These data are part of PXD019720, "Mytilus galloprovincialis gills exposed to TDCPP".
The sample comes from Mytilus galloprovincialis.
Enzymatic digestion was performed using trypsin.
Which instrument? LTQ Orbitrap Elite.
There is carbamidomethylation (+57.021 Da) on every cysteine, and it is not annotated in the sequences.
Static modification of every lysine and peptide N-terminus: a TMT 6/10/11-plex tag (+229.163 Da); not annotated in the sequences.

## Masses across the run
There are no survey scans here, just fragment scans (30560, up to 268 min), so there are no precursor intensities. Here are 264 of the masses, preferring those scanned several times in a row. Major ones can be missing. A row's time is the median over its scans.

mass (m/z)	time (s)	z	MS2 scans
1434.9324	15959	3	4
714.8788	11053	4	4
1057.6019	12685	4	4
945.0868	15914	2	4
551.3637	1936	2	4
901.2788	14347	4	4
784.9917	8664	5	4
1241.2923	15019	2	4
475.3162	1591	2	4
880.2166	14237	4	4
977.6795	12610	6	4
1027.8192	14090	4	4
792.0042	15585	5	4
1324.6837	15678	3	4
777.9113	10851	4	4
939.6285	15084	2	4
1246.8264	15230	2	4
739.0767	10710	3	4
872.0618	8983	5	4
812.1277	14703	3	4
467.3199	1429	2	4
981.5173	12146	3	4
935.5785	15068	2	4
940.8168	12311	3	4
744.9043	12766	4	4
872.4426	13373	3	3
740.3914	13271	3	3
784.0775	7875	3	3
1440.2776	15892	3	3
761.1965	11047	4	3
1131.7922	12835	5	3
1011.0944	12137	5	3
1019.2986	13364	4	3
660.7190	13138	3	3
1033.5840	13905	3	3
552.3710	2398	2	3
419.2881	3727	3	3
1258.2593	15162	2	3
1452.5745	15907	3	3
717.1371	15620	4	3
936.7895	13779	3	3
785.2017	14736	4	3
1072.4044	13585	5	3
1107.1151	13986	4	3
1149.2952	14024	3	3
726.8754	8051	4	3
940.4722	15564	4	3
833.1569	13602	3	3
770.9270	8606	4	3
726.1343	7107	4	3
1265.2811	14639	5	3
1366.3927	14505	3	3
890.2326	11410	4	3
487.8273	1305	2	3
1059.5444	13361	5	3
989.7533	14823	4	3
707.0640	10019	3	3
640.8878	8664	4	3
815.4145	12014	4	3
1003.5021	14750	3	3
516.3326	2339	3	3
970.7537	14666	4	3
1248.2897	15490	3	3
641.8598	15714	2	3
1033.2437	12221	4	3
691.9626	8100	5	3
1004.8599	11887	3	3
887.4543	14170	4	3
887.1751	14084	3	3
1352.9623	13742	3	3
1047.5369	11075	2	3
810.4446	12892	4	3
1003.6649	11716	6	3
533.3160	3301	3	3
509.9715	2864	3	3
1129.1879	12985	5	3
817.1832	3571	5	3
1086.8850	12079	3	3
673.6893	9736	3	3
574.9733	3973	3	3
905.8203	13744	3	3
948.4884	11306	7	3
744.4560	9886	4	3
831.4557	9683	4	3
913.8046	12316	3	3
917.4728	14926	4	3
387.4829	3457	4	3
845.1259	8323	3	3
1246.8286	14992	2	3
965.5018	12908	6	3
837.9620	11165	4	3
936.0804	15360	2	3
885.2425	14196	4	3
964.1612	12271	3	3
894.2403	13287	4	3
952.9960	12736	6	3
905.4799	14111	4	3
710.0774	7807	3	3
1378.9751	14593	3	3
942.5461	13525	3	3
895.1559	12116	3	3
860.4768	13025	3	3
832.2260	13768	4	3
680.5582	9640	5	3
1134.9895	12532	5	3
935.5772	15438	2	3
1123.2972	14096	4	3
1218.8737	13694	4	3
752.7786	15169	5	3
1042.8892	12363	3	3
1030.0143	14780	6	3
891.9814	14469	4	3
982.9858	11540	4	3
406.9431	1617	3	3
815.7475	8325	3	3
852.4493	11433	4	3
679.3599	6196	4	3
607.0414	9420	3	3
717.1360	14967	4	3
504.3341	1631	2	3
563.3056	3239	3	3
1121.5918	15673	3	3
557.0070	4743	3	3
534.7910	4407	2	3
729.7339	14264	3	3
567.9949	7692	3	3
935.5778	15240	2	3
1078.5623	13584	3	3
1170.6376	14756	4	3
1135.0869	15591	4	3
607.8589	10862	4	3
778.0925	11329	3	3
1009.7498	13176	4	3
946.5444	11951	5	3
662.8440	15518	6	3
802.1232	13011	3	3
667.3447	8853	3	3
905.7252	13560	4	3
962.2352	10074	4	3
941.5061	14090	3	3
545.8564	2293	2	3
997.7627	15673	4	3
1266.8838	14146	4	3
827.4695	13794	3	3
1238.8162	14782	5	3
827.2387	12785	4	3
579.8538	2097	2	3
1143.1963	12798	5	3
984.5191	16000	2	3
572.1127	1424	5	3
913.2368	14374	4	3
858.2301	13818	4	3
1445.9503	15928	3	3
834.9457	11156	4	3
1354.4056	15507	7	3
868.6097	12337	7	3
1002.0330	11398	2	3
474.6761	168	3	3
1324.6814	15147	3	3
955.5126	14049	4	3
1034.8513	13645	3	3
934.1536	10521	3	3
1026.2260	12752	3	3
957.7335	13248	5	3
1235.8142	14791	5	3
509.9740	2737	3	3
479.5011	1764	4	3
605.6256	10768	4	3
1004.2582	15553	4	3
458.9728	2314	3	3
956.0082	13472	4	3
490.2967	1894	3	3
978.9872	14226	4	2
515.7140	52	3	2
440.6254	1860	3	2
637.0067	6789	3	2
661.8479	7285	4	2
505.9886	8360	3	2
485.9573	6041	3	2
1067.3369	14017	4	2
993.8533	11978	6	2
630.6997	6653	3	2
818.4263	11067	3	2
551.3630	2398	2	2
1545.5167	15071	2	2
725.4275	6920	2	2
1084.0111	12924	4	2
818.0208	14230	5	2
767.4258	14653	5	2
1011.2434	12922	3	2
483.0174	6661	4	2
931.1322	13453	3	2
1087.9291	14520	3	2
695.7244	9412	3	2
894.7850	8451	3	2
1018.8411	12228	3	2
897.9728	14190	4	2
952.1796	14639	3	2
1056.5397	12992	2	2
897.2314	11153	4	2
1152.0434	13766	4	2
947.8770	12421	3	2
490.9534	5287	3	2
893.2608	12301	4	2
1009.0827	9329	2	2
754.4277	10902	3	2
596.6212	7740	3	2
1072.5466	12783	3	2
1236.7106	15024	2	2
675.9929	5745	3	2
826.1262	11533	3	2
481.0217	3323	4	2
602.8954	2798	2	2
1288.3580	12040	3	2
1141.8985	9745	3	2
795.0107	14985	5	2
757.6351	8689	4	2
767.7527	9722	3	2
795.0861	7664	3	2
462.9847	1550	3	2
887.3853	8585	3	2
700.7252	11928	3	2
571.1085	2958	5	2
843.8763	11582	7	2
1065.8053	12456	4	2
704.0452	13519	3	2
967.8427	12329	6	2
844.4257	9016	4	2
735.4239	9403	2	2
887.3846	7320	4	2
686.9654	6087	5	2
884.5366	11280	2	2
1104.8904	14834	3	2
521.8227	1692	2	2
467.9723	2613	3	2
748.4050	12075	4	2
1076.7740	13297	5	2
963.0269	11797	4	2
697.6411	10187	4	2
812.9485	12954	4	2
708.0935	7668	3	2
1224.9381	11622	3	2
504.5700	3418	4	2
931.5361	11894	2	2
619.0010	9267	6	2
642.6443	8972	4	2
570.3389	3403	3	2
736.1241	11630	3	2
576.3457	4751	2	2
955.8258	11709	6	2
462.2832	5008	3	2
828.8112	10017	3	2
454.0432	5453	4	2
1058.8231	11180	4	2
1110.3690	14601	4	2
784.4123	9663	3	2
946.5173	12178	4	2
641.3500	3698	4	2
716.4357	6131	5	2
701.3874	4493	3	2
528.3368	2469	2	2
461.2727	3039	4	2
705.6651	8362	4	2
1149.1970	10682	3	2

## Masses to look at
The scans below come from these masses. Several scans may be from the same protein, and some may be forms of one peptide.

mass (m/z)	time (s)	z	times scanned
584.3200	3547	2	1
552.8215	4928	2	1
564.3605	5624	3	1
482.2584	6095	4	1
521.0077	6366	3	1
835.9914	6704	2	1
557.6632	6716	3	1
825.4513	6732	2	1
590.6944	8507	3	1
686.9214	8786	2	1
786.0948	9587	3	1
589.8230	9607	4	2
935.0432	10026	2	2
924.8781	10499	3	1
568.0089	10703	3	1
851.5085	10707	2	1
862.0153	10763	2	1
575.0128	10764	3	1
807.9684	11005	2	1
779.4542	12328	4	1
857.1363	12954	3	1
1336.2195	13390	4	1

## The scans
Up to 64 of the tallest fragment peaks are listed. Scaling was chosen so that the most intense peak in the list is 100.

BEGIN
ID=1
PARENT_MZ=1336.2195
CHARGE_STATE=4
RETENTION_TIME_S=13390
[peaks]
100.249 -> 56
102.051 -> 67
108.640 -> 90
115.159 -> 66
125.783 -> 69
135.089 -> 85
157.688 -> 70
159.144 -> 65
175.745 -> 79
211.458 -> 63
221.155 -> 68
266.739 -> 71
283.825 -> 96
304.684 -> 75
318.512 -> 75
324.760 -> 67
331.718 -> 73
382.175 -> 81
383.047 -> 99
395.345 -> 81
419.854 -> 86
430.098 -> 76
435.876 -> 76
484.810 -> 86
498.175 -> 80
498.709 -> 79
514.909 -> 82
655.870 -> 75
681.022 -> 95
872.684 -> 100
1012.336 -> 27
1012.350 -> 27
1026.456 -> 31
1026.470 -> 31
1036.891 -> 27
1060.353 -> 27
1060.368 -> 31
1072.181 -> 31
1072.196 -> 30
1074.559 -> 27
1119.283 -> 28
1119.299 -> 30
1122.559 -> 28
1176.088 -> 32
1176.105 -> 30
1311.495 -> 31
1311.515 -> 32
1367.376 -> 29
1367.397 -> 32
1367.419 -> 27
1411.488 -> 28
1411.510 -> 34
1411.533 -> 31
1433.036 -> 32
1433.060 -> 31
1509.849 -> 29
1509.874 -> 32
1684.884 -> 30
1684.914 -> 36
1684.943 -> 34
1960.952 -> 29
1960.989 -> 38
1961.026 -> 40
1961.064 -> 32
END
Interpreted peaks: no assignments
Top hit: no reliable match

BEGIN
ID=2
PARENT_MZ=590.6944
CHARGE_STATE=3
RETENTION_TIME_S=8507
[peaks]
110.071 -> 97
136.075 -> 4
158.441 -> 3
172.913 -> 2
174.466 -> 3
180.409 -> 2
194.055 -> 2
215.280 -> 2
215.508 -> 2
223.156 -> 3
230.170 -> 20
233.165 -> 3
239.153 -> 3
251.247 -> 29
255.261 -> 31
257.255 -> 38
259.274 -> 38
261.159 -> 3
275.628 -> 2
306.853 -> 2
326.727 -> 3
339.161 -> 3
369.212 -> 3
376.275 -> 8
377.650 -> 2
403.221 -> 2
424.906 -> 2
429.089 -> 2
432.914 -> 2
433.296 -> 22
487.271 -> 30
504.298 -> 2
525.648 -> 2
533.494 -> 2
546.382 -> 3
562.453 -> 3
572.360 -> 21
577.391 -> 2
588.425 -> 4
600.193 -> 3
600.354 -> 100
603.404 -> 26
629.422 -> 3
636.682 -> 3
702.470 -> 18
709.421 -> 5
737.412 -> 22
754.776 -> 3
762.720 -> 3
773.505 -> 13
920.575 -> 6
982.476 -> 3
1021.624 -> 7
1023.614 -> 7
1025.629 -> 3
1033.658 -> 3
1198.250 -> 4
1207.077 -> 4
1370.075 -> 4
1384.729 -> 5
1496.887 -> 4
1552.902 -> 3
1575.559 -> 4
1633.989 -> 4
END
Interpreted peaks: 110.07 [imm. H], 230.17 [intact tag], 233.17 [internal-LF-CO], 261.16 [internal-LF], 369.21 [b5++], 376.28 [y1], 433.30 [y2], 487.27 [b3], 546.38 [y3], 572.36 [a4], 600.35 [b4], 603.40 [y4], 702.47 [y5], 709.42 [a5], 737.41 [b5], 773.51 [y6], 920.58 [y7], 1033.66 [y8]
Top hit: EAGIHLFAVGIGK, probability 0.99
Protein: VWFA domain-containing protein (MGAL_10B022717, A0A8B6CQI1)

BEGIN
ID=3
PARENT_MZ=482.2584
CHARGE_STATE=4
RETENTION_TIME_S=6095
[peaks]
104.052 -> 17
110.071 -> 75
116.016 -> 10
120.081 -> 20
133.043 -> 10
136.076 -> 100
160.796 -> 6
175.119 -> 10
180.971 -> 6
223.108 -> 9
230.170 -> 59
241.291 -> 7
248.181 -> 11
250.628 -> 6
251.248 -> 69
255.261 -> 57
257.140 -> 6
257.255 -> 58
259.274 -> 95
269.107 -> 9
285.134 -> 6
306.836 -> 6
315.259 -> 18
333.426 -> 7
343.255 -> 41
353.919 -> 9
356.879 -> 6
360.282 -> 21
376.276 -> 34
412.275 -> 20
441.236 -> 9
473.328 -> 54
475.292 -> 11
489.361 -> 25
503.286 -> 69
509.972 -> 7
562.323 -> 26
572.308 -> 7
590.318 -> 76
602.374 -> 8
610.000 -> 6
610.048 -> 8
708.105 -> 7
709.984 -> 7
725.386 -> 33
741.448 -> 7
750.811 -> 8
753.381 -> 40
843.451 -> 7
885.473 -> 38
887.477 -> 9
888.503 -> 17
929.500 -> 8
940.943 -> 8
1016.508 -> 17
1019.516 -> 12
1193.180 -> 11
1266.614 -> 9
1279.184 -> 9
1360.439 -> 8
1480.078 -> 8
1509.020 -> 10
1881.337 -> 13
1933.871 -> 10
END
Interpreted peaks: 104.05 [imm. M], 110.07 [imm. H], 120.08 [imm. F], 133.04 [imm. C(cam)], 136.08 [imm. Y], 230.17 [intact tag], 257.14 [internal-HF-CO], 269.11 [internal-MH], 285.13 [internal-HF], 315.26 [a1], 343.26 [b1], 376.28 [y1], 441.24 [internal-HFR], 473.33 [y2], 475.29 [a2], 503.29 [b2], 562.32 [a3], 572.31 [b3-H2O], 590.32 [b3], 602.37 [y3], 725.39 [a4], 741.45 [y4-NH3], 753.38 [b4]
Top hit: LCSYMHFREPK, probability 0.99
Protein: Radial spoke head protein 9 homolog (MGAL_10B012726, A0A8B6GLW0)

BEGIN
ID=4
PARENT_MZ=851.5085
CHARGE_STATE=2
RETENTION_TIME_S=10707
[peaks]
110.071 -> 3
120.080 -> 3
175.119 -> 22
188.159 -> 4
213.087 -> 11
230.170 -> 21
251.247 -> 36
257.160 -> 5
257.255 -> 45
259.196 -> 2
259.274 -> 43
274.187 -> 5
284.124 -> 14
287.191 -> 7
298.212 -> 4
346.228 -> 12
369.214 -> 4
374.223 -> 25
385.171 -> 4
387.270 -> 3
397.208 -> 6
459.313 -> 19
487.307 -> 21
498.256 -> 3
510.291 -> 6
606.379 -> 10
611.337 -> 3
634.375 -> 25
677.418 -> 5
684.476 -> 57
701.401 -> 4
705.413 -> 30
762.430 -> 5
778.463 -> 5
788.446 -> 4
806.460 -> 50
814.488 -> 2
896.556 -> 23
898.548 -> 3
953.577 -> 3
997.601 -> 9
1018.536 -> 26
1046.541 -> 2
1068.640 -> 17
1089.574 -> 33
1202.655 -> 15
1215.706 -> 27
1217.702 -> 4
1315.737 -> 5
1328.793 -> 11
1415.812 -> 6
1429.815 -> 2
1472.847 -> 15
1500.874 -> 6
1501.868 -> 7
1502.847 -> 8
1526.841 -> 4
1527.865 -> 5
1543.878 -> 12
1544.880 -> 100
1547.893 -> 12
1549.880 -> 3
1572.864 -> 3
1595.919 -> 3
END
Interpreted peaks: 120.08 [imm. F], 175.12 [y1], 213.09 [internal-PD], 230.17 [intact tag], 257.16 [y2-NH3], 259.20 [a1], 274.19 [y2], 284.12 [internal-PDA], 287.19 [b1], 298.21 [internal-AII], 346.23 [a2], 374.22 [b2], 385.17 [internal-ATPD], 387.27 [y3], 397.21 [internal-PDAI], 459.31 [a3], 487.31 [b3], 510.29 [internal-PDAII], 606.38 [a4], 634.38 [b4], 677.42 [a5], 684.48 [y6], 705.41 [b5], 778.46 [a6], 788.45 [b6-H2O], 806.46 [b6], 896.56 [y8], 997.60 [y9], 1018.54 [b8], 1068.64 [y10], 1089.57 [b9], 1202.66 [b10], 1215.71 [y11], 1315.74 [b11], 1328.79 [y12], 1415.81 [y13]
Top hit: GSIFATPDAIIIVR, probability 0.99
Protein: Heparan sulfate proteoglycan 2 (Perlecan) (MGAL_10B082162, A0A8B6H9R0)

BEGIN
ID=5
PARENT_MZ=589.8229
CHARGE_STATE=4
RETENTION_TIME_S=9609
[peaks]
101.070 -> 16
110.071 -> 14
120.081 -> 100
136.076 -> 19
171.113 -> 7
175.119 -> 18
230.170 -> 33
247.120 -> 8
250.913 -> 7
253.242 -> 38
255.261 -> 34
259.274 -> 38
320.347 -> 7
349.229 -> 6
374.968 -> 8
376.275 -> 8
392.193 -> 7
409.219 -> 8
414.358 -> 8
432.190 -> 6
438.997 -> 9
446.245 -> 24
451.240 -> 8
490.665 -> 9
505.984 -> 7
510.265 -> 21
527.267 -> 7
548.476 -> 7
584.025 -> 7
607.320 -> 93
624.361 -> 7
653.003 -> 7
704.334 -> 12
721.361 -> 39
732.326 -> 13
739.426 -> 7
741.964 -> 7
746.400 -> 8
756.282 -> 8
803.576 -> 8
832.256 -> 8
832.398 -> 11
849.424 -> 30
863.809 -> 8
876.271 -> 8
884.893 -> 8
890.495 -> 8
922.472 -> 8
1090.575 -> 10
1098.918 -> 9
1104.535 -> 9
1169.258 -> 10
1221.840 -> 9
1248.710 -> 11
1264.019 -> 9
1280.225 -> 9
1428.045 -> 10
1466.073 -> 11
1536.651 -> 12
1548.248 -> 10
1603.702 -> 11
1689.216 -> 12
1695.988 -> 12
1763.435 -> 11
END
Interpreted peaks: 101.07 [imm. Q], 120.08 [imm. F], 175.12 [y1], 230.17 [intact tag], 247.12 [y4-NH3++], 392.19 [y3-NH3], 409.22 [y3], 446.25 [b2], 510.27 [y4], 607.32 [y5], 624.36 [b7++], 704.33 [y6-NH3], 721.36 [y6], 832.40 [y7-NH3], 849.42 [y7]
Top hit: TDKPFAEFLQNPTFSR, probability 0.99
Protein: Oligomycin sensitivity conferral protein (MGAL_10B052237, A0A8B6F8A8)

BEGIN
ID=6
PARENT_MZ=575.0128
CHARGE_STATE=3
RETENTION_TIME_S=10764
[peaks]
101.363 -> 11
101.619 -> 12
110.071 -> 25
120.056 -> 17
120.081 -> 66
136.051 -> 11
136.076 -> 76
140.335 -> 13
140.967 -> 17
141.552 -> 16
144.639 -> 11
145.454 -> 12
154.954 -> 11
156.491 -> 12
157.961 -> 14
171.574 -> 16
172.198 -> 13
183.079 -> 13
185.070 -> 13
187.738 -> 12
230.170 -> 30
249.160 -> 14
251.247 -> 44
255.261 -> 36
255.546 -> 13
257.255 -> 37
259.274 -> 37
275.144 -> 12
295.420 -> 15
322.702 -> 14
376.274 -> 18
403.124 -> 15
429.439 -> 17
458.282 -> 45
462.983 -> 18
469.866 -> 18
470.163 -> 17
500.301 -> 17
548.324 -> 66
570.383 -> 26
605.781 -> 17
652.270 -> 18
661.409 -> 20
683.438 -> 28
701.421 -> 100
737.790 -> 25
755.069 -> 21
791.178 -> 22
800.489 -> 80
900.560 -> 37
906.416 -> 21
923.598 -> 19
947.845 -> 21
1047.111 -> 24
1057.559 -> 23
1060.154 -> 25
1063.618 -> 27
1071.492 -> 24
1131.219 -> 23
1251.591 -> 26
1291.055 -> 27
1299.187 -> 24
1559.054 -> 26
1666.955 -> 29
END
Interpreted peaks: 136.08 [imm. Y], 230.17 [intact tag], 376.27 [y1], 548.32 [y3], 570.38 [b4], 661.41 [y4], 701.42 [b5], 800.49 [b6]
Top hit: LIGGMVVYIGDK, probability 0.98
Protein: Oligomycin sensitivity conferral protein (MGAL_10B052237, A0A8B6F8A8)

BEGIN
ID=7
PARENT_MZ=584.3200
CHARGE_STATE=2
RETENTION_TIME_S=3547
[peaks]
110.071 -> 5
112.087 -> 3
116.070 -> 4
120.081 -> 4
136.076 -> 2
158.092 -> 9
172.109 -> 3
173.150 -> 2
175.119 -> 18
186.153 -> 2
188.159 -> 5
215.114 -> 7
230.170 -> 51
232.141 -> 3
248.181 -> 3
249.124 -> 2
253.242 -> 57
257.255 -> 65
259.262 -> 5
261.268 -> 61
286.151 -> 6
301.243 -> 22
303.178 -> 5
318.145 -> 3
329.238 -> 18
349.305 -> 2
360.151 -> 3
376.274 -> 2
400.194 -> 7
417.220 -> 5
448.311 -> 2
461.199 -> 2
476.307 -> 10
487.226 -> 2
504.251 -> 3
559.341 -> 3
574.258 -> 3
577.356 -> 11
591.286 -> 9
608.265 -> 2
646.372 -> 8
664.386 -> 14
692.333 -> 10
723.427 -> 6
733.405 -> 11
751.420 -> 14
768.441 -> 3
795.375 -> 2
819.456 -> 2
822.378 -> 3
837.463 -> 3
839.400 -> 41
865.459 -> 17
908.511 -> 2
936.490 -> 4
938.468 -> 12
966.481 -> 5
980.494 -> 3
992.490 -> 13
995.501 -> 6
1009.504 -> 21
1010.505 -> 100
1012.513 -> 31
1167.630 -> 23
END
Interpreted peaks: 112.09 [imm. R-NH3], 120.08 [imm. F], 158.09 [y1-NH3], 175.12 [y1], 215.11 [y2-NH3], 230.17 [intact tag], 232.14 [y2], 286.15 [y3-NH3], 301.24 [a1], 303.18 [y3], 329.24 [b1], 360.15 [internal-SSNA], 400.19 [y4-NH3], 417.22 [y4], 448.31 [a2], 476.31 [b2], 487.23 [y5-NH3], 504.25 [y5], 559.34 [b3-H2O], 574.26 [y6-NH3], 577.36 [b3], 591.29 [y6], 646.37 [b4-H2O], 664.39 [b4], 692.33 [y7], 723.43 [a5], 733.41 [b5-H2O], 751.42 [b5], 822.38 [y8-NH3], 837.46 [a6], 839.40 [y8], 865.46 [b6], 936.49 [b7], 1167.63 [prec]
Top hit: VFTSSNAGR, probability 0.99
Protein: Heparan sulfate proteoglycan 2 (Perlecan) (MGAL_10B082162, A0A8B6H9R0)

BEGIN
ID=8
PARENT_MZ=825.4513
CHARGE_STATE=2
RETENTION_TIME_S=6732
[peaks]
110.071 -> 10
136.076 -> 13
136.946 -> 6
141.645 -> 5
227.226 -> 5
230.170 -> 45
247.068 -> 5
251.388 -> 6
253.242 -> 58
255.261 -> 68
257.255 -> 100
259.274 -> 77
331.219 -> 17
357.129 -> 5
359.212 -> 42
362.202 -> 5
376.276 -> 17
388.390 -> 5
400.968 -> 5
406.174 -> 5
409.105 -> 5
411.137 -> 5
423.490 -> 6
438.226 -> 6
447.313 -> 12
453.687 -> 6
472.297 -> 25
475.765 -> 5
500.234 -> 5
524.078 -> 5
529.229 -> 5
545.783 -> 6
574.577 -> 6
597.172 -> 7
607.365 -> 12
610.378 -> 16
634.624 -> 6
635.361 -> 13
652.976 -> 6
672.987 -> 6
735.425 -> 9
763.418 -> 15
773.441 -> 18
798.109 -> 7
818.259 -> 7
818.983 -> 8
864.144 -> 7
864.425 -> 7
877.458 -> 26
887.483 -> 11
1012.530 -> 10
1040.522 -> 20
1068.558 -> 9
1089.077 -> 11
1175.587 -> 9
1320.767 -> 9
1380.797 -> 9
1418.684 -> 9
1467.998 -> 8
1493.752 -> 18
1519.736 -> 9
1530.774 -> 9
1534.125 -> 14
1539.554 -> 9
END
Interpreted peaks: 136.08 [imm. Y], 230.17 [intact tag], 331.22 [a1], 359.21 [b1], 376.28 [y1], 406.17 [internal-YQN], 447.31 [y2], 472.30 [b2], 607.37 [a3], 610.38 [y3], 635.36 [b3], 735.43 [a4], 763.42 [b4], 773.44 [y4], 877.46 [b5], 887.48 [y5], 1012.53 [a6], 1040.52 [b6]
Top hit: ELYQNYYAK, probability 0.99
Protein: Heparan sulfate proteoglycan 2 (Perlecan) (MGAL_10B082162, A0A8B6H9R0)

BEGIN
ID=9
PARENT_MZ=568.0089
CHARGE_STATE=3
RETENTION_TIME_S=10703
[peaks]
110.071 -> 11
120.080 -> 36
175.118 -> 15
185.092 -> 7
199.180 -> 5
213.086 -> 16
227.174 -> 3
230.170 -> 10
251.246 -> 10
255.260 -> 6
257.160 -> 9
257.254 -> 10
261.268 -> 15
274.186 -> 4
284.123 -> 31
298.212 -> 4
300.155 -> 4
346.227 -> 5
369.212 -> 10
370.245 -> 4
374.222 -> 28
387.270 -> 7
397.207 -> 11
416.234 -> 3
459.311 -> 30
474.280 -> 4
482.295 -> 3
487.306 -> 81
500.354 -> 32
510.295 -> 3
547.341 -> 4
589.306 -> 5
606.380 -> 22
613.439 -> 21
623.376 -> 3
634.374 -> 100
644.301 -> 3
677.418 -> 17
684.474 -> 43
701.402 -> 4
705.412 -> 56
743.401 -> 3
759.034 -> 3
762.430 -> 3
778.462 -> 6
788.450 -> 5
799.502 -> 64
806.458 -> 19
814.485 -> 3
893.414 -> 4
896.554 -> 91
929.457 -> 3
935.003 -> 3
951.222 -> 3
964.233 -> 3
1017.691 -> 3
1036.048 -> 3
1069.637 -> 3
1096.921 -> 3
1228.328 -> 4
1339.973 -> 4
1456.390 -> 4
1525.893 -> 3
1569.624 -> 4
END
The same neutral mass as scan 4, in a different charge state and at about the same time. Shared peaks include scan 4's b4, b5, b6, y1, y2, y3, y6 and y8.
Interpreted peaks: 120.08 [imm. F], 175.12 [y1], 185.09 [internal-PD-CO], 199.18 [internal-II-CO], 213.09 [internal-PD], 227.17 [internal-II], 230.17 [intact tag], 257.16 [y2-NH3], 274.19 [y2], 284.12 [internal-PDA], 298.21 [internal-AII], 300.16 [internal-DAI], 346.23 [a2], 370.25 [y3-NH3], 374.22 [b2], 387.27 [y3], 397.21 [internal-PDAI], 459.31 [a3], 487.31 [b3], 500.35 [y4], 510.30 [internal-PDAII], 606.38 [a4], 613.44 [y5], 623.38 [internal-PDAIII], 634.37 [b4], 677.42 [a5], 684.47 [y6], 705.41 [b5], 778.46 [a6], 788.45 [b6-H2O], 799.50 [y7], 806.46 [b6], 896.55 [y8]
Top hit: GSIFATPDAIIIVR, probability 0.99
Protein: Heparan sulfate proteoglycan 2 (Perlecan) (MGAL_10B082162, A0A8B6H9R0)

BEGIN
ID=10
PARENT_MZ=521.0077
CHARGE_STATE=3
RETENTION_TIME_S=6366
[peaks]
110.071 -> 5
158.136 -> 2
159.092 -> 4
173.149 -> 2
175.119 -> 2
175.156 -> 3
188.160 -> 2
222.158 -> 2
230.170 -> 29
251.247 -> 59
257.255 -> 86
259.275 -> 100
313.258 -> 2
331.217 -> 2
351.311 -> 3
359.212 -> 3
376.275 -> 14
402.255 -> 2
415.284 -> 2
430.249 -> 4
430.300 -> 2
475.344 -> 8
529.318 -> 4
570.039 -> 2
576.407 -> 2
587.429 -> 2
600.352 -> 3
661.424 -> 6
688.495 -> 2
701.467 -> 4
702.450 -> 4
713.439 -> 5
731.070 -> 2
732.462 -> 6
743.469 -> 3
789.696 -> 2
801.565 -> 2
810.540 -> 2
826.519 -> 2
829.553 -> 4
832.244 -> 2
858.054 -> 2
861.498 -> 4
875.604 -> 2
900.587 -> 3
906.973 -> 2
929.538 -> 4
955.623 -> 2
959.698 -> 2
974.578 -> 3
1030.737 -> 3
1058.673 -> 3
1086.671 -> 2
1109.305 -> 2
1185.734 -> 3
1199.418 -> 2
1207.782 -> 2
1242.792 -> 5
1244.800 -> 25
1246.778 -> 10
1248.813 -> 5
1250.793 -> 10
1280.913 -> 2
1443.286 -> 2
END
Interpreted peaks: 159.09 [imm. W], 230.17 [intact tag], 331.22 [y3++], 376.28 [y1], 415.28 [b3++], 475.34 [y2], 587.43 [b1], 661.42 [y3], 732.46 [y4], 801.57 [a3], 829.55 [b3], 861.50 [y5], 900.59 [b4], 974.58 [y6], 1058.67 [a5], 1086.67 [b5], 1185.73 [b6]
Top hit: KIEAWVK, probability 0.90
Protein: Rho GTPase-activating protein 17/44 (MGAL_10B048851, A0A8B6CSD0)
Likely interfering peptide: EAVALLKK, 3+, precursor 520.35. Ions: 430.25 [b2], 529.32 [b3], 600.35 [b4], 713.44 [b5], 826.52 [b6], 959.70 [y4], 1030.74 [y5]

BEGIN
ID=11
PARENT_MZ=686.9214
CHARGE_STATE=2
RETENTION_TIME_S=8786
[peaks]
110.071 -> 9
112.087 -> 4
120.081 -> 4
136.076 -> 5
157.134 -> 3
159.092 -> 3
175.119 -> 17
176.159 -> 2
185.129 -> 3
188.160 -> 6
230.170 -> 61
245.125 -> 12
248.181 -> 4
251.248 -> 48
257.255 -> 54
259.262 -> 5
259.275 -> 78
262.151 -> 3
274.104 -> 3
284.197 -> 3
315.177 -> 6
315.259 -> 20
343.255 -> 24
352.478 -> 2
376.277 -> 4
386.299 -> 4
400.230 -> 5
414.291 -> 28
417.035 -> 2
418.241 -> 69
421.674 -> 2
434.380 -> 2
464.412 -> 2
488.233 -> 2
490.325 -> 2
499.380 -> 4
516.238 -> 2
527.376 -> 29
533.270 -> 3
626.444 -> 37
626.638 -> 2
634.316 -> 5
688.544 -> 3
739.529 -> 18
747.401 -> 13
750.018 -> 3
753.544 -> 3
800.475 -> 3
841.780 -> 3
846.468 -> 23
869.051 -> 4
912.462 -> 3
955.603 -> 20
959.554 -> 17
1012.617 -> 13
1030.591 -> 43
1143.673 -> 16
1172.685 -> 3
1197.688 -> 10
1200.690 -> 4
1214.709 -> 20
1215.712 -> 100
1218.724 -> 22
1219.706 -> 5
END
Interpreted peaks: 112.09 [imm. R-NH3], 157.13 [internal-AI-CO], 175.12 [y1], 185.13 [internal-AI], 230.17 [intact tag], 245.13 [y2-NH3], 262.15 [y2], 274.10 [internal-TDG], 284.20 [internal-AIV], 315.26 [a1], 343.26 [b1], 386.30 [a2], 400.23 [y4-H2O], 414.29 [b2], 418.24 [y4], 499.38 [a3], 516.24 [y5-NH3], 527.38 [b3], 533.27 [y5], 626.44 [b4], 634.32 [y6], 739.53 [b5], 747.40 [y7], 846.47 [y8], 955.60 [b7], 959.55 [y9], 1012.62 [b8], 1030.59 [y10]
Top hit: LAIVLTDGVSR, probability 0.99
Protein: VWFA domain-containing protein (MGAL_10B022717, A0A8B6CQI1)

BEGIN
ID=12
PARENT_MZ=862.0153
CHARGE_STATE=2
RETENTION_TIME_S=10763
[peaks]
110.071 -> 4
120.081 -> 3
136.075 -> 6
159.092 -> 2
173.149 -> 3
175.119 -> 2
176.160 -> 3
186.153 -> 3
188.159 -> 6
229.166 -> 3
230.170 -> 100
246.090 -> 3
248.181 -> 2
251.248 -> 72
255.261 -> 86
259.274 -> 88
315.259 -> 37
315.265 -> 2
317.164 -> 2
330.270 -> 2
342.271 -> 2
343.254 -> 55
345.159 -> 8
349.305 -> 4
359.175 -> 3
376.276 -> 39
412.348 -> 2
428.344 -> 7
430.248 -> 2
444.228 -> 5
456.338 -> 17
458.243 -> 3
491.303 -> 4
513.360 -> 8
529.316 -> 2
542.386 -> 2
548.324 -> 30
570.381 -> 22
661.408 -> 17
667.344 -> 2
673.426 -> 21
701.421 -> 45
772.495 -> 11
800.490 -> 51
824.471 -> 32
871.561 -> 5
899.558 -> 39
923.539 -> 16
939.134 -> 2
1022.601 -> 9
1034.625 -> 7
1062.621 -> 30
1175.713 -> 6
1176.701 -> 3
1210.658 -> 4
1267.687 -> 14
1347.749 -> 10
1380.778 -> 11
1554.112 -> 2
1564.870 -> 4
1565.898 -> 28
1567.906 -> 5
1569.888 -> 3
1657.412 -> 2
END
The same neutral mass as scan 6, at another charge and at about the same time. The peaks in common include that scan's b4, b5, b6, y1, y3 and y4.
Interpreted peaks: 136.08 [imm. Y], 230.17 [intact tag], 246.09 [internal-GGM], 315.26 [a1], 343.25 [b1], 345.16 [internal-GGMV], 359.18 [internal-IGGM], 376.28 [y1], 428.34 [a2], 456.34 [b2], 491.30 [y2], 513.36 [b3], 542.39 [a4], 548.32 [y3], 570.38 [b4], 661.41 [y4], 673.43 [a5], 701.42 [b5], 772.50 [a6], 800.49 [b6], 824.47 [y5], 871.56 [a7], 899.56 [b7], 923.54 [y6], 1022.60 [y7], 1034.63 [a8], 1062.62 [b8], 1175.71 [b9], 1210.66 [y9], 1267.69 [y10], 1347.75 [b11], 1380.78 [y11]
Top hit: LIGGMVVYIGDK, probability 0.99
Protein: Oligomycin sensitivity conferral protein (MGAL_10B052237, A0A8B6F8A8)

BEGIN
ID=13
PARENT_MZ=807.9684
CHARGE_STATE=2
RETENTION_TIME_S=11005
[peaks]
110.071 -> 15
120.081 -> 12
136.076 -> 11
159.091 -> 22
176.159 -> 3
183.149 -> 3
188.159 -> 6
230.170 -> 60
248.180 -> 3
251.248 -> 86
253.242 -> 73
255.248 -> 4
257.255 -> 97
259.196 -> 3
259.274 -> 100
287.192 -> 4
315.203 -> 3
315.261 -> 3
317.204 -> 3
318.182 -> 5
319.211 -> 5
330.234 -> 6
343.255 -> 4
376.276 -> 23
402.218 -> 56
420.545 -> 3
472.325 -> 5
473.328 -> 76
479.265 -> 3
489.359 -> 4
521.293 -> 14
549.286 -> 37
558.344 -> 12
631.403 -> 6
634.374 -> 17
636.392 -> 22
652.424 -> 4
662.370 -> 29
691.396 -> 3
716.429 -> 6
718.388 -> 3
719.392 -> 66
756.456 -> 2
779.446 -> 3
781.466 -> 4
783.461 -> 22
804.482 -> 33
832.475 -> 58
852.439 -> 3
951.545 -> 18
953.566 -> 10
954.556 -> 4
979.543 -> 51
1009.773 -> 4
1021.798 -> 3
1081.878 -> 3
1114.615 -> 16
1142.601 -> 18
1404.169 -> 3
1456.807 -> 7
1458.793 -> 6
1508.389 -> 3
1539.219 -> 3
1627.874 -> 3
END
Interpreted peaks: 120.08 [imm. F], 136.08 [imm. Y], 230.17 [intact tag], 259.20 [a1], 287.19 [b1], 318.18 [internal-FIG], 376.28 [y1], 402.22 [b2], 473.33 [y2], 521.29 [a3], 549.29 [b3], 634.37 [a4], 636.39 [y3], 662.37 [b4], 691.40 [a5], 719.39 [b5], 783.46 [y4], 804.48 [a6], 832.48 [b6], 951.55 [a7], 953.57 [y6], 979.54 [b7], 1114.62 [a8], 1142.60 [b8]
Top hit: GDFIGIFYPK, probability 0.99
Protein: Heparan sulfate proteoglycan 2 (Perlecan) (MGAL_10B082162, A0A8B6H9R0)

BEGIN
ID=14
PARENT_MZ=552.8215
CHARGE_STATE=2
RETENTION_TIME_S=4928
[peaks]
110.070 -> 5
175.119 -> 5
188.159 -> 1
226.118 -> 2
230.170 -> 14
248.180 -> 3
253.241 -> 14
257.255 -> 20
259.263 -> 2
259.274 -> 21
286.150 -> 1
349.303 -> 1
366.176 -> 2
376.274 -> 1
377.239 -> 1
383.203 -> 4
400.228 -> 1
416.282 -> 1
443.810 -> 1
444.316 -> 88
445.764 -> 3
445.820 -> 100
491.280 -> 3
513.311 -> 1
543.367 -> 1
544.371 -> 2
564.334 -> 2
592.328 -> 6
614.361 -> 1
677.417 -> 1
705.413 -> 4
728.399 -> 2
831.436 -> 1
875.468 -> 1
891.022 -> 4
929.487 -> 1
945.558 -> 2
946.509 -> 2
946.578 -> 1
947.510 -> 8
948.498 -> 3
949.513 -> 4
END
Interpreted peaks: 175.12 [y1], 230.17 [intact tag], 286.15 [y2-NH3], 377.24 [b1], 383.20 [y3-NH3], 400.23 [y3], 491.28 [b2], 513.31 [y4], 564.33 [a3], 592.33 [b3], 614.36 [y5], 677.42 [a4], 705.41 [b4], 728.40 [y6]
Top hit: FNTLPQR, probability 0.90
Protein: Heparan sulfate proteoglycan 2 (Perlecan) (MGAL_10B082162, A0A8B6H9R0)

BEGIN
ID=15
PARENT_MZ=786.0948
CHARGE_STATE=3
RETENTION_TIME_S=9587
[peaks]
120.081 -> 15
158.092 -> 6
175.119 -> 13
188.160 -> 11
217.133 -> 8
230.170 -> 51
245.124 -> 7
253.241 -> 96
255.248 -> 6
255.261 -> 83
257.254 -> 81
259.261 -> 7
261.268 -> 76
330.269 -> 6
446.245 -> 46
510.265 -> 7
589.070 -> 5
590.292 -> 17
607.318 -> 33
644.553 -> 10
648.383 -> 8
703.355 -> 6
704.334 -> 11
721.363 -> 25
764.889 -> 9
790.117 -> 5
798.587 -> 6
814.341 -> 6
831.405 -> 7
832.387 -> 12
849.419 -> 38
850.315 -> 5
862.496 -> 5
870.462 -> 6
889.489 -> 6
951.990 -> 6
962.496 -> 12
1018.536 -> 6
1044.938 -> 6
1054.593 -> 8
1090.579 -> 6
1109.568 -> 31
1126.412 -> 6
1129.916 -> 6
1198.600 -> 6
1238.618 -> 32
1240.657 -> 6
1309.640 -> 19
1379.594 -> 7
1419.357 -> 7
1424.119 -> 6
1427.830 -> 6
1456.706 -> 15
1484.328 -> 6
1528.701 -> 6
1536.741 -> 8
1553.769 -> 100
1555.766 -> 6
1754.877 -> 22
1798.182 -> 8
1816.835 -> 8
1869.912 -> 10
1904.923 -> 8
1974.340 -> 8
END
The same neutral mass as scan 5, in a different charge state and at about the same time. Recurring here: that scan's b2, y1, y4, y5, y6 and y7.
Interpreted peaks: 120.08 [imm. F], 158.09 [y1-NH3], 175.12 [y1], 230.17 [intact tag], 245.12 [y2-NH3], 446.25 [b2], 510.27 [y4], 590.29 [y5-NH3], 607.32 [y5], 703.36 [y6-H2O], 704.33 [y6-NH3], 721.36 [y6], 831.41 [y7-H2O], 832.39 [y7-NH3], 849.42 [y7], 962.50 [y8], 1109.57 [y9], 1238.62 [y10], 1309.64 [y11], 1456.71 [y12], 1536.74 [y13-NH3], 1553.77 [y13]
Top hit: TDKPFAEFLQNPTFSR, probability 0.99
Protein: Oligomycin sensitivity conferral protein (MGAL_10B052237, A0A8B6F8A8)

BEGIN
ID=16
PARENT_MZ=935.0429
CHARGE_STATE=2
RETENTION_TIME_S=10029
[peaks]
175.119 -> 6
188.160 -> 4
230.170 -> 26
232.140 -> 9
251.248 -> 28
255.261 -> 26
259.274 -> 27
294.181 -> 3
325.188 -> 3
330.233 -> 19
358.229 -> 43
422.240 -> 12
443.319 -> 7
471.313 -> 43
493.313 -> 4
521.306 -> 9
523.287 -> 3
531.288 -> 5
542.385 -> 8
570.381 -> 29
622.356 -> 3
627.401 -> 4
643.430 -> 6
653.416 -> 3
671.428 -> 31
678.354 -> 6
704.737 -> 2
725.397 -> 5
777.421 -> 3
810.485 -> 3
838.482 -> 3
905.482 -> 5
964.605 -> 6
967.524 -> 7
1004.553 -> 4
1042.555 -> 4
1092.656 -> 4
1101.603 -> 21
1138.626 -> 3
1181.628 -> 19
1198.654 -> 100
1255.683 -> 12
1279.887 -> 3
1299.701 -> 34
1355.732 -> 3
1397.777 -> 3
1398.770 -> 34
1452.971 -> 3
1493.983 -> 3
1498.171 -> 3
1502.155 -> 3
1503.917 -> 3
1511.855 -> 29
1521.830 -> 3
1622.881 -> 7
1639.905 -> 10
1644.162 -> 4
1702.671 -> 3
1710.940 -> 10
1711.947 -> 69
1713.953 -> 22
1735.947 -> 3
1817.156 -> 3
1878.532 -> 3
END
Interpreted peaks: 175.12 [y1], 230.17 [intact tag], 232.14 [y2], 294.18 [internal-PPV], 325.19 [internal-PVQ], 330.23 [a1], 358.23 [b1], 422.24 [internal-PPVQ], 443.32 [a2], 471.31 [b2], 521.31 [internal-PPVQV], 531.29 [y5], 542.39 [a3], 570.38 [b3], 643.43 [a4], 653.42 [b4-H2O], 671.43 [b4], 678.35 [y6], 777.42 [y7], 905.48 [y8], 964.61 [b7], 1004.55 [y9], 1092.66 [b8], 1101.60 [y10], 1181.63 [y11-NH3], 1198.65 [y11], 1299.70 [y12], 1398.77 [y13], 1511.86 [y14]
Top hit: QLVTPPVQVFGIEGR, probability 0.99
Protein: Oligomycin sensitivity conferral protein (MGAL_10B052237, A0A8B6F8A8)

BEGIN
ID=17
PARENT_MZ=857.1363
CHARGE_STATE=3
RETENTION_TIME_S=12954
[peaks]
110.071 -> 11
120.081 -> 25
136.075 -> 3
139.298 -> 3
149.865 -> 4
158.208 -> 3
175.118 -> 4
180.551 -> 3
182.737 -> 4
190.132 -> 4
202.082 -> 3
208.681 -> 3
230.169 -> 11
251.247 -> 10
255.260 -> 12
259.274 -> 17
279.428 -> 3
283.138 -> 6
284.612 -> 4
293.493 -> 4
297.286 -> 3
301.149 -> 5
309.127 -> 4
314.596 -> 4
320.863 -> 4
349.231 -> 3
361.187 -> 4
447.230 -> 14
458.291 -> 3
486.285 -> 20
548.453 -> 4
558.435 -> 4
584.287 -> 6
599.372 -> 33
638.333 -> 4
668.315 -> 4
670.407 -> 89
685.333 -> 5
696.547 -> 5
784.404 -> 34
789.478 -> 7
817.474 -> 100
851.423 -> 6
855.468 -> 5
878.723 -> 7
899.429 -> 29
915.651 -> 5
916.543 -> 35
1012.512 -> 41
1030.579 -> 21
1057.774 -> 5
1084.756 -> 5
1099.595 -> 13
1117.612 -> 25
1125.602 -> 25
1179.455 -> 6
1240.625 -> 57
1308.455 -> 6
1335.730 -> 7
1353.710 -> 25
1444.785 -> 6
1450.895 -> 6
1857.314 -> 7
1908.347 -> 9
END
Interpreted peaks: 110.07 [imm. H], 120.08 [imm. F], 175.12 [y1], 202.08 [internal-NS], 230.17 [intact tag], 283.14 [internal-VNS-H2O], 301.15 [internal-VNS], 309.13 [internal-HGN], 361.19 [internal-FVN], 447.23 [y4], 458.29 [a2], 486.29 [b2], 584.29 [y5], 599.37 [b3], 668.32 [y6-NH3], 670.41 [b4], 685.33 [y6], 784.40 [y7], 789.48 [a5], 817.47 [b5], 899.43 [y8], 916.54 [b6], 1012.51 [y9], 1030.58 [b7], 1099.60 [b8-H2O], 1117.61 [b8], 1125.60 [y10], 1240.63 [y11], 1353.71 [y12], 1444.79 [b11]
Top hit: QQLAFVNSVIDILDVTHGNTR, probability 0.99
Protein: VWFA domain-containing protein (MGAL_10B022717, A0A8B6CQI1)

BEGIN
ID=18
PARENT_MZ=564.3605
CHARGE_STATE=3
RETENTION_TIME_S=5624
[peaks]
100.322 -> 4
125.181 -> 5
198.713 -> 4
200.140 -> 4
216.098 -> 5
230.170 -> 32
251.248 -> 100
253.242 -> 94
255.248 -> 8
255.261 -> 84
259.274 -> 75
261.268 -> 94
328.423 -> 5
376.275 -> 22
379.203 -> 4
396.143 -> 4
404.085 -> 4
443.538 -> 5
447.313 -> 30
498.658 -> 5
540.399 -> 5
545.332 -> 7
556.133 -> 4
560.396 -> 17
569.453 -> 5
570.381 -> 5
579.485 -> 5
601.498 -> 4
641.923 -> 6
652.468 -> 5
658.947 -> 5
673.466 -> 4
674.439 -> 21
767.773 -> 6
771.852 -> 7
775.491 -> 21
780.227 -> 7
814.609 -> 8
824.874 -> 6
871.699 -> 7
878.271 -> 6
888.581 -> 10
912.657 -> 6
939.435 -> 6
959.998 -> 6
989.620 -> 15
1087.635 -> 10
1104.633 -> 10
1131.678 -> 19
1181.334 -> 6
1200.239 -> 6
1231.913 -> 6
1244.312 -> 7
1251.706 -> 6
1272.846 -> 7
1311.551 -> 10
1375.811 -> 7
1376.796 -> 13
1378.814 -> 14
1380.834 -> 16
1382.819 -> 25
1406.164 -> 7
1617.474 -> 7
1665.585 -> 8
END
Interpreted peaks: 230.17 [intact tag], 376.28 [y1], 447.31 [y2], 560.40 [y3], 674.44 [y4], 775.49 [y5], 888.58 [y6], 989.62 [y7], 1131.68 [b6]
Top hit: KDTLTNIAK, probability 0.99
Protein: Oligomycin sensitivity conferral protein (MGAL_10B052237, A0A8B6F8A8)

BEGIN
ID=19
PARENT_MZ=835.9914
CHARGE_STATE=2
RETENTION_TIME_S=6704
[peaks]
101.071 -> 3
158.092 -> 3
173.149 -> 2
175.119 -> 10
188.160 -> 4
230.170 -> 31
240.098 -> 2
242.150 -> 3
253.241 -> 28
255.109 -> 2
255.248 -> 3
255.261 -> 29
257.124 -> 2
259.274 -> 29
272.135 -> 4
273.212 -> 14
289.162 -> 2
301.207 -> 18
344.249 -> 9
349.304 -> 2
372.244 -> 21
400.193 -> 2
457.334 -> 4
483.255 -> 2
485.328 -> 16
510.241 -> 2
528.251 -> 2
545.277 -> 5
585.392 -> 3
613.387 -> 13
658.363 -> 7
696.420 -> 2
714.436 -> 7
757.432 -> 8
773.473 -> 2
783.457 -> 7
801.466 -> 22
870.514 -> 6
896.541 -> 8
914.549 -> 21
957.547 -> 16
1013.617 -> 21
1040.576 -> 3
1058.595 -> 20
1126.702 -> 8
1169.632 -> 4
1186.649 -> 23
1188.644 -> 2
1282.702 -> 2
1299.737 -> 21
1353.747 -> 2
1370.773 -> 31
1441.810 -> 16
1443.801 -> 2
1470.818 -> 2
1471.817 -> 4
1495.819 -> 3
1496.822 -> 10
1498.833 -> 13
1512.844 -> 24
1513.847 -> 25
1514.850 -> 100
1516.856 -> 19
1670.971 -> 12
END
Interpreted peaks: 101.07 [imm. Q], 158.09 [y1-NH3], 175.12 [y1], 230.17 [intact tag], 242.15 [internal-LQ], 257.12 [internal-QQ], 272.14 [y2-NH3], 273.21 [a1], 289.16 [y2], 301.21 [b1], 344.25 [a2], 372.24 [b2], 400.19 [y3-NH3], 457.33 [a3], 485.33 [b3], 528.25 [y4-NH3], 545.28 [y4], 585.39 [a4], 613.39 [b4], 658.36 [y5], 696.42 [b5-H2O], 714.44 [b5], 757.43 [y6], 773.47 [a6], 783.46 [b6-H2O], 801.47 [b6], 870.51 [y7], 896.54 [b7-H2O], 914.55 [b7], 957.55 [y8], 1013.62 [b8], 1040.58 [y9-H2O], 1058.60 [y9], 1126.70 [b9], 1169.63 [y10-NH3], 1186.65 [y10], 1282.70 [y11-NH3], 1299.74 [y11], 1353.75 [y12-NH3], 1370.77 [y12], 1670.97 [prec]
Top hit: AALQTSLVIQQNR, probability 0.99
Protein: Radial spoke head protein 9 homolog (MGAL_10B012726, A0A8B6GLW0)

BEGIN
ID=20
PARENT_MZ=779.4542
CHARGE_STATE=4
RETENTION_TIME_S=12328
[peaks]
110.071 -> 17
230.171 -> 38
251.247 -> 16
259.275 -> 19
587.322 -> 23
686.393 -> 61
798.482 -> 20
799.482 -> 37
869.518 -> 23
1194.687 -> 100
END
Interpreted peaks: 110.07 [imm. H], 230.17 [intact tag], 587.32 [b3], 686.39 [b4], 798.48 [y8], 799.48 [b5], 869.52 [y9], 1194.69 [y12]
Top hit: LDEVLQSLEGLHKPLDAPGGSVLLR, probability 0.90
Protein: E3 ubiquitin-protein ligase HUWE1 (MGAL_10B058464, A0A8B6D2Q9)

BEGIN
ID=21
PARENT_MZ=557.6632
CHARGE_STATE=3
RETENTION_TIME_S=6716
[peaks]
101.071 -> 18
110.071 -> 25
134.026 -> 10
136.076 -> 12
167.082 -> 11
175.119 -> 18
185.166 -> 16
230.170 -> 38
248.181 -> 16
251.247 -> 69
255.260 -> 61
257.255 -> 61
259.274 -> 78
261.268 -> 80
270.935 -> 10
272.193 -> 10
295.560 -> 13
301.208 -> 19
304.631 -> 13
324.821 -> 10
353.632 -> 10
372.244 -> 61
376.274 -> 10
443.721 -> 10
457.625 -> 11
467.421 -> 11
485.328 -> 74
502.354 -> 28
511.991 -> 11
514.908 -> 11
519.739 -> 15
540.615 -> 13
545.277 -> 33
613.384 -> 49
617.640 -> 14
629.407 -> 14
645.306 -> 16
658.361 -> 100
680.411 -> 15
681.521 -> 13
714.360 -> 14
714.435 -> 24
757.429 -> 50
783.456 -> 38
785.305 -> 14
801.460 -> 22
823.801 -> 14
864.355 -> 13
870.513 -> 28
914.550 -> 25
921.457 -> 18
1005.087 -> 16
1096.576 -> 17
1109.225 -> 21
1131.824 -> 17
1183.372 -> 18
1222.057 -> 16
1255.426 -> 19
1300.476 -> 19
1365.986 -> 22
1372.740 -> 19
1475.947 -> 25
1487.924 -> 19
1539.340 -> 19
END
Same neutral mass as scan 19, at another charge and at about the same time. Recurring here: that scan's b5, b6, b7, y1, y4, y5, y6 and y7.
Interpreted peaks: 101.07 [imm. Q], 175.12 [y1], 230.17 [intact tag], 301.21 [b1], 372.24 [b2], 485.33 [b3], 545.28 [y4], 613.38 [b4], 658.36 [y5], 714.44 [b5], 757.43 [y6], 783.46 [b6-H2O], 801.46 [b6], 870.51 [y7], 914.55 [b7]
Top hit: AALQTSLVIQQNR, probability 0.99
Protein: Radial spoke head protein 9 homolog (MGAL_10B012726, A0A8B6GLW0)

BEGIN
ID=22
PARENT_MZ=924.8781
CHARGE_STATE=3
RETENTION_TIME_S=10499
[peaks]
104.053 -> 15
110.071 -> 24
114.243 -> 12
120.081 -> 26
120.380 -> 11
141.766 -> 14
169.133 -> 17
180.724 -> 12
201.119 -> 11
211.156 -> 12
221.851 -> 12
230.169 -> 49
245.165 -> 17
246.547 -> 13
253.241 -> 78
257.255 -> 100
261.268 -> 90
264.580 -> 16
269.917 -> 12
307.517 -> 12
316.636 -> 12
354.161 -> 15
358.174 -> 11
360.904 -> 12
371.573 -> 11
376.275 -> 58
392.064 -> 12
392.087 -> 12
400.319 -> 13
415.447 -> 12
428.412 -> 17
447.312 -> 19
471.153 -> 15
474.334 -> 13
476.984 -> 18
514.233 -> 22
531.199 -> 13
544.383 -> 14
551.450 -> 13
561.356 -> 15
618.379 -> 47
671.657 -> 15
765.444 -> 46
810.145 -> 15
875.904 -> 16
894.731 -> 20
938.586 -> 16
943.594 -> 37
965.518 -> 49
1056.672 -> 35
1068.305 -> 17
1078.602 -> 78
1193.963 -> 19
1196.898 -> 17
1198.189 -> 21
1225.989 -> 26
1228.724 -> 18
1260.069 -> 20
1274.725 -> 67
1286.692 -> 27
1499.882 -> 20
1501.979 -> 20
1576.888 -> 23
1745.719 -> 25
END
Interpreted peaks: 120.08 [imm. F], 230.17 [intact tag], 376.28 [y1], 447.31 [y2], 561.36 [y3], 618.38 [y4], 765.44 [y5], 943.59 [b4], 965.52 [y7], 1056.67 [b5], 1078.60 [y8], 1274.73 [y10]
Top hit: VKEQLLQSNPVLEAFGNAK, probability 0.99
Protein: Myosin I (MGAL_10B086780, A0A8B6BF42)

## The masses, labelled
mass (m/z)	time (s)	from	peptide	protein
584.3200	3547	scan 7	VFTSSNAGR	Heparan sulfate proteoglycan 2 (Perlecan) (A0A8B6H9R0)
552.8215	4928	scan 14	FNTLPQR	Heparan sulfate proteoglycan 2 (Perlecan) (A0A8B6H9R0)
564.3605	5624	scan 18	KDTLTNIAK	Oligomycin sensitivity conferral protein (A0A8B6F8A8)
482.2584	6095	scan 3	LCSYMHFREPK	Radial spoke head protein 9 homolog (A0A8B6GLW0)
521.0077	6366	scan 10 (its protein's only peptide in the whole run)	KIEAWVK	Rho GTPase-activating protein 17/44 (A0A8B6CSD0) (rests on one peptide)
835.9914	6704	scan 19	AALQTSLVIQQNR	Radial spoke head protein 9 homolog (A0A8B6GLW0)
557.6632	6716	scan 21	AALQTSLVIQQNR	Radial spoke head protein 9 homolog (A0A8B6GLW0)
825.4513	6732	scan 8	ELYQNYYAK	Heparan sulfate proteoglycan 2 (Perlecan) (A0A8B6H9R0)
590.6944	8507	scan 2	EAGIHLFAVGIGK	VWFA domain-containing protein (A0A8B6CQI1)
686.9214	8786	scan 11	LAIVLTDGVSR	VWFA domain-containing protein (A0A8B6CQI1)
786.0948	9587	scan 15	TDKPFAEFLQNPTFSR	Oligomycin sensitivity conferral protein (A0A8B6F8A8)
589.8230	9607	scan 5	TDKPFAEFLQNPTFSR	Oligomycin sensitivity conferral protein (A0A8B6F8A8)
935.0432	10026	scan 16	QLVTPPVQVFGIEGR	Oligomycin sensitivity conferral protein (A0A8B6F8A8)
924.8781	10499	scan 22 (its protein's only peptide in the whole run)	VKEQLLQSNPVLEAFGNAK	Myosin I (A0A8B6BF42) (rests on one peptide)
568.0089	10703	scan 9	GSIFATPDAIIIVR	Heparan sulfate proteoglycan 2 (Perlecan) (A0A8B6H9R0)
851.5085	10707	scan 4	GSIFATPDAIIIVR	Heparan sulfate proteoglycan 2 (Perlecan) (A0A8B6H9R0)
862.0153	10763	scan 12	LIGGMVVYIGDK	Oligomycin sensitivity conferral protein (A0A8B6F8A8)
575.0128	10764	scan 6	LIGGMVVYIGDK	Oligomycin sensitivity conferral protein (A0A8B6F8A8)
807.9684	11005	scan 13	GDFIGIFYPK	Heparan sulfate proteoglycan 2 (Perlecan) (A0A8B6H9R0)
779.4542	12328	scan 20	LDEVLQSLEGLHKPLDAPGGSVLLR	E3 ubiquitin-protein ligase HUWE1 (A0A8B6D2Q9)
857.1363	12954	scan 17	QQLAFVNSVIDILDVTHGNTR	VWFA domain-containing protein (A0A8B6CQI1)
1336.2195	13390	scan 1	no label	-

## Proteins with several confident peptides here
- Scans 2, 11 and 17: 3 peptides of VWFA domain-containing protein (MGAL_10B022717, A0A8B6CQI1). These scans cover residues 477-497, 562-572 and 586-598 of its 829 residues.
- Scans 3, 19 and 21: 2 peptides of Radial spoke head protein 9 homolog (MGAL_10B012726, A0A8B6GLW0). These scans cover residues 68-80 and 226-236 of its 318 residues.
- Scans 4, 7, 8, 9, 13 and 14: 5 peptides of Heparan sulfate proteoglycan 2 (Perlecan) (MGAL_10B082162, A0A8B6H9R0). These scans cover residues 284-293, 314-322, 1106-1114, 1139-1152 and 1642-1648 of its 2284 residues.
- Scans 5, 6, 12, 15, 16 and 18: 4 peptides of Oligomycin sensitivity conferral protein (MGAL_10B052237, A0A8B6F8A8). These scans cover residues 21-35, 66-81, 85-93 and 177-188 of its 209 residues.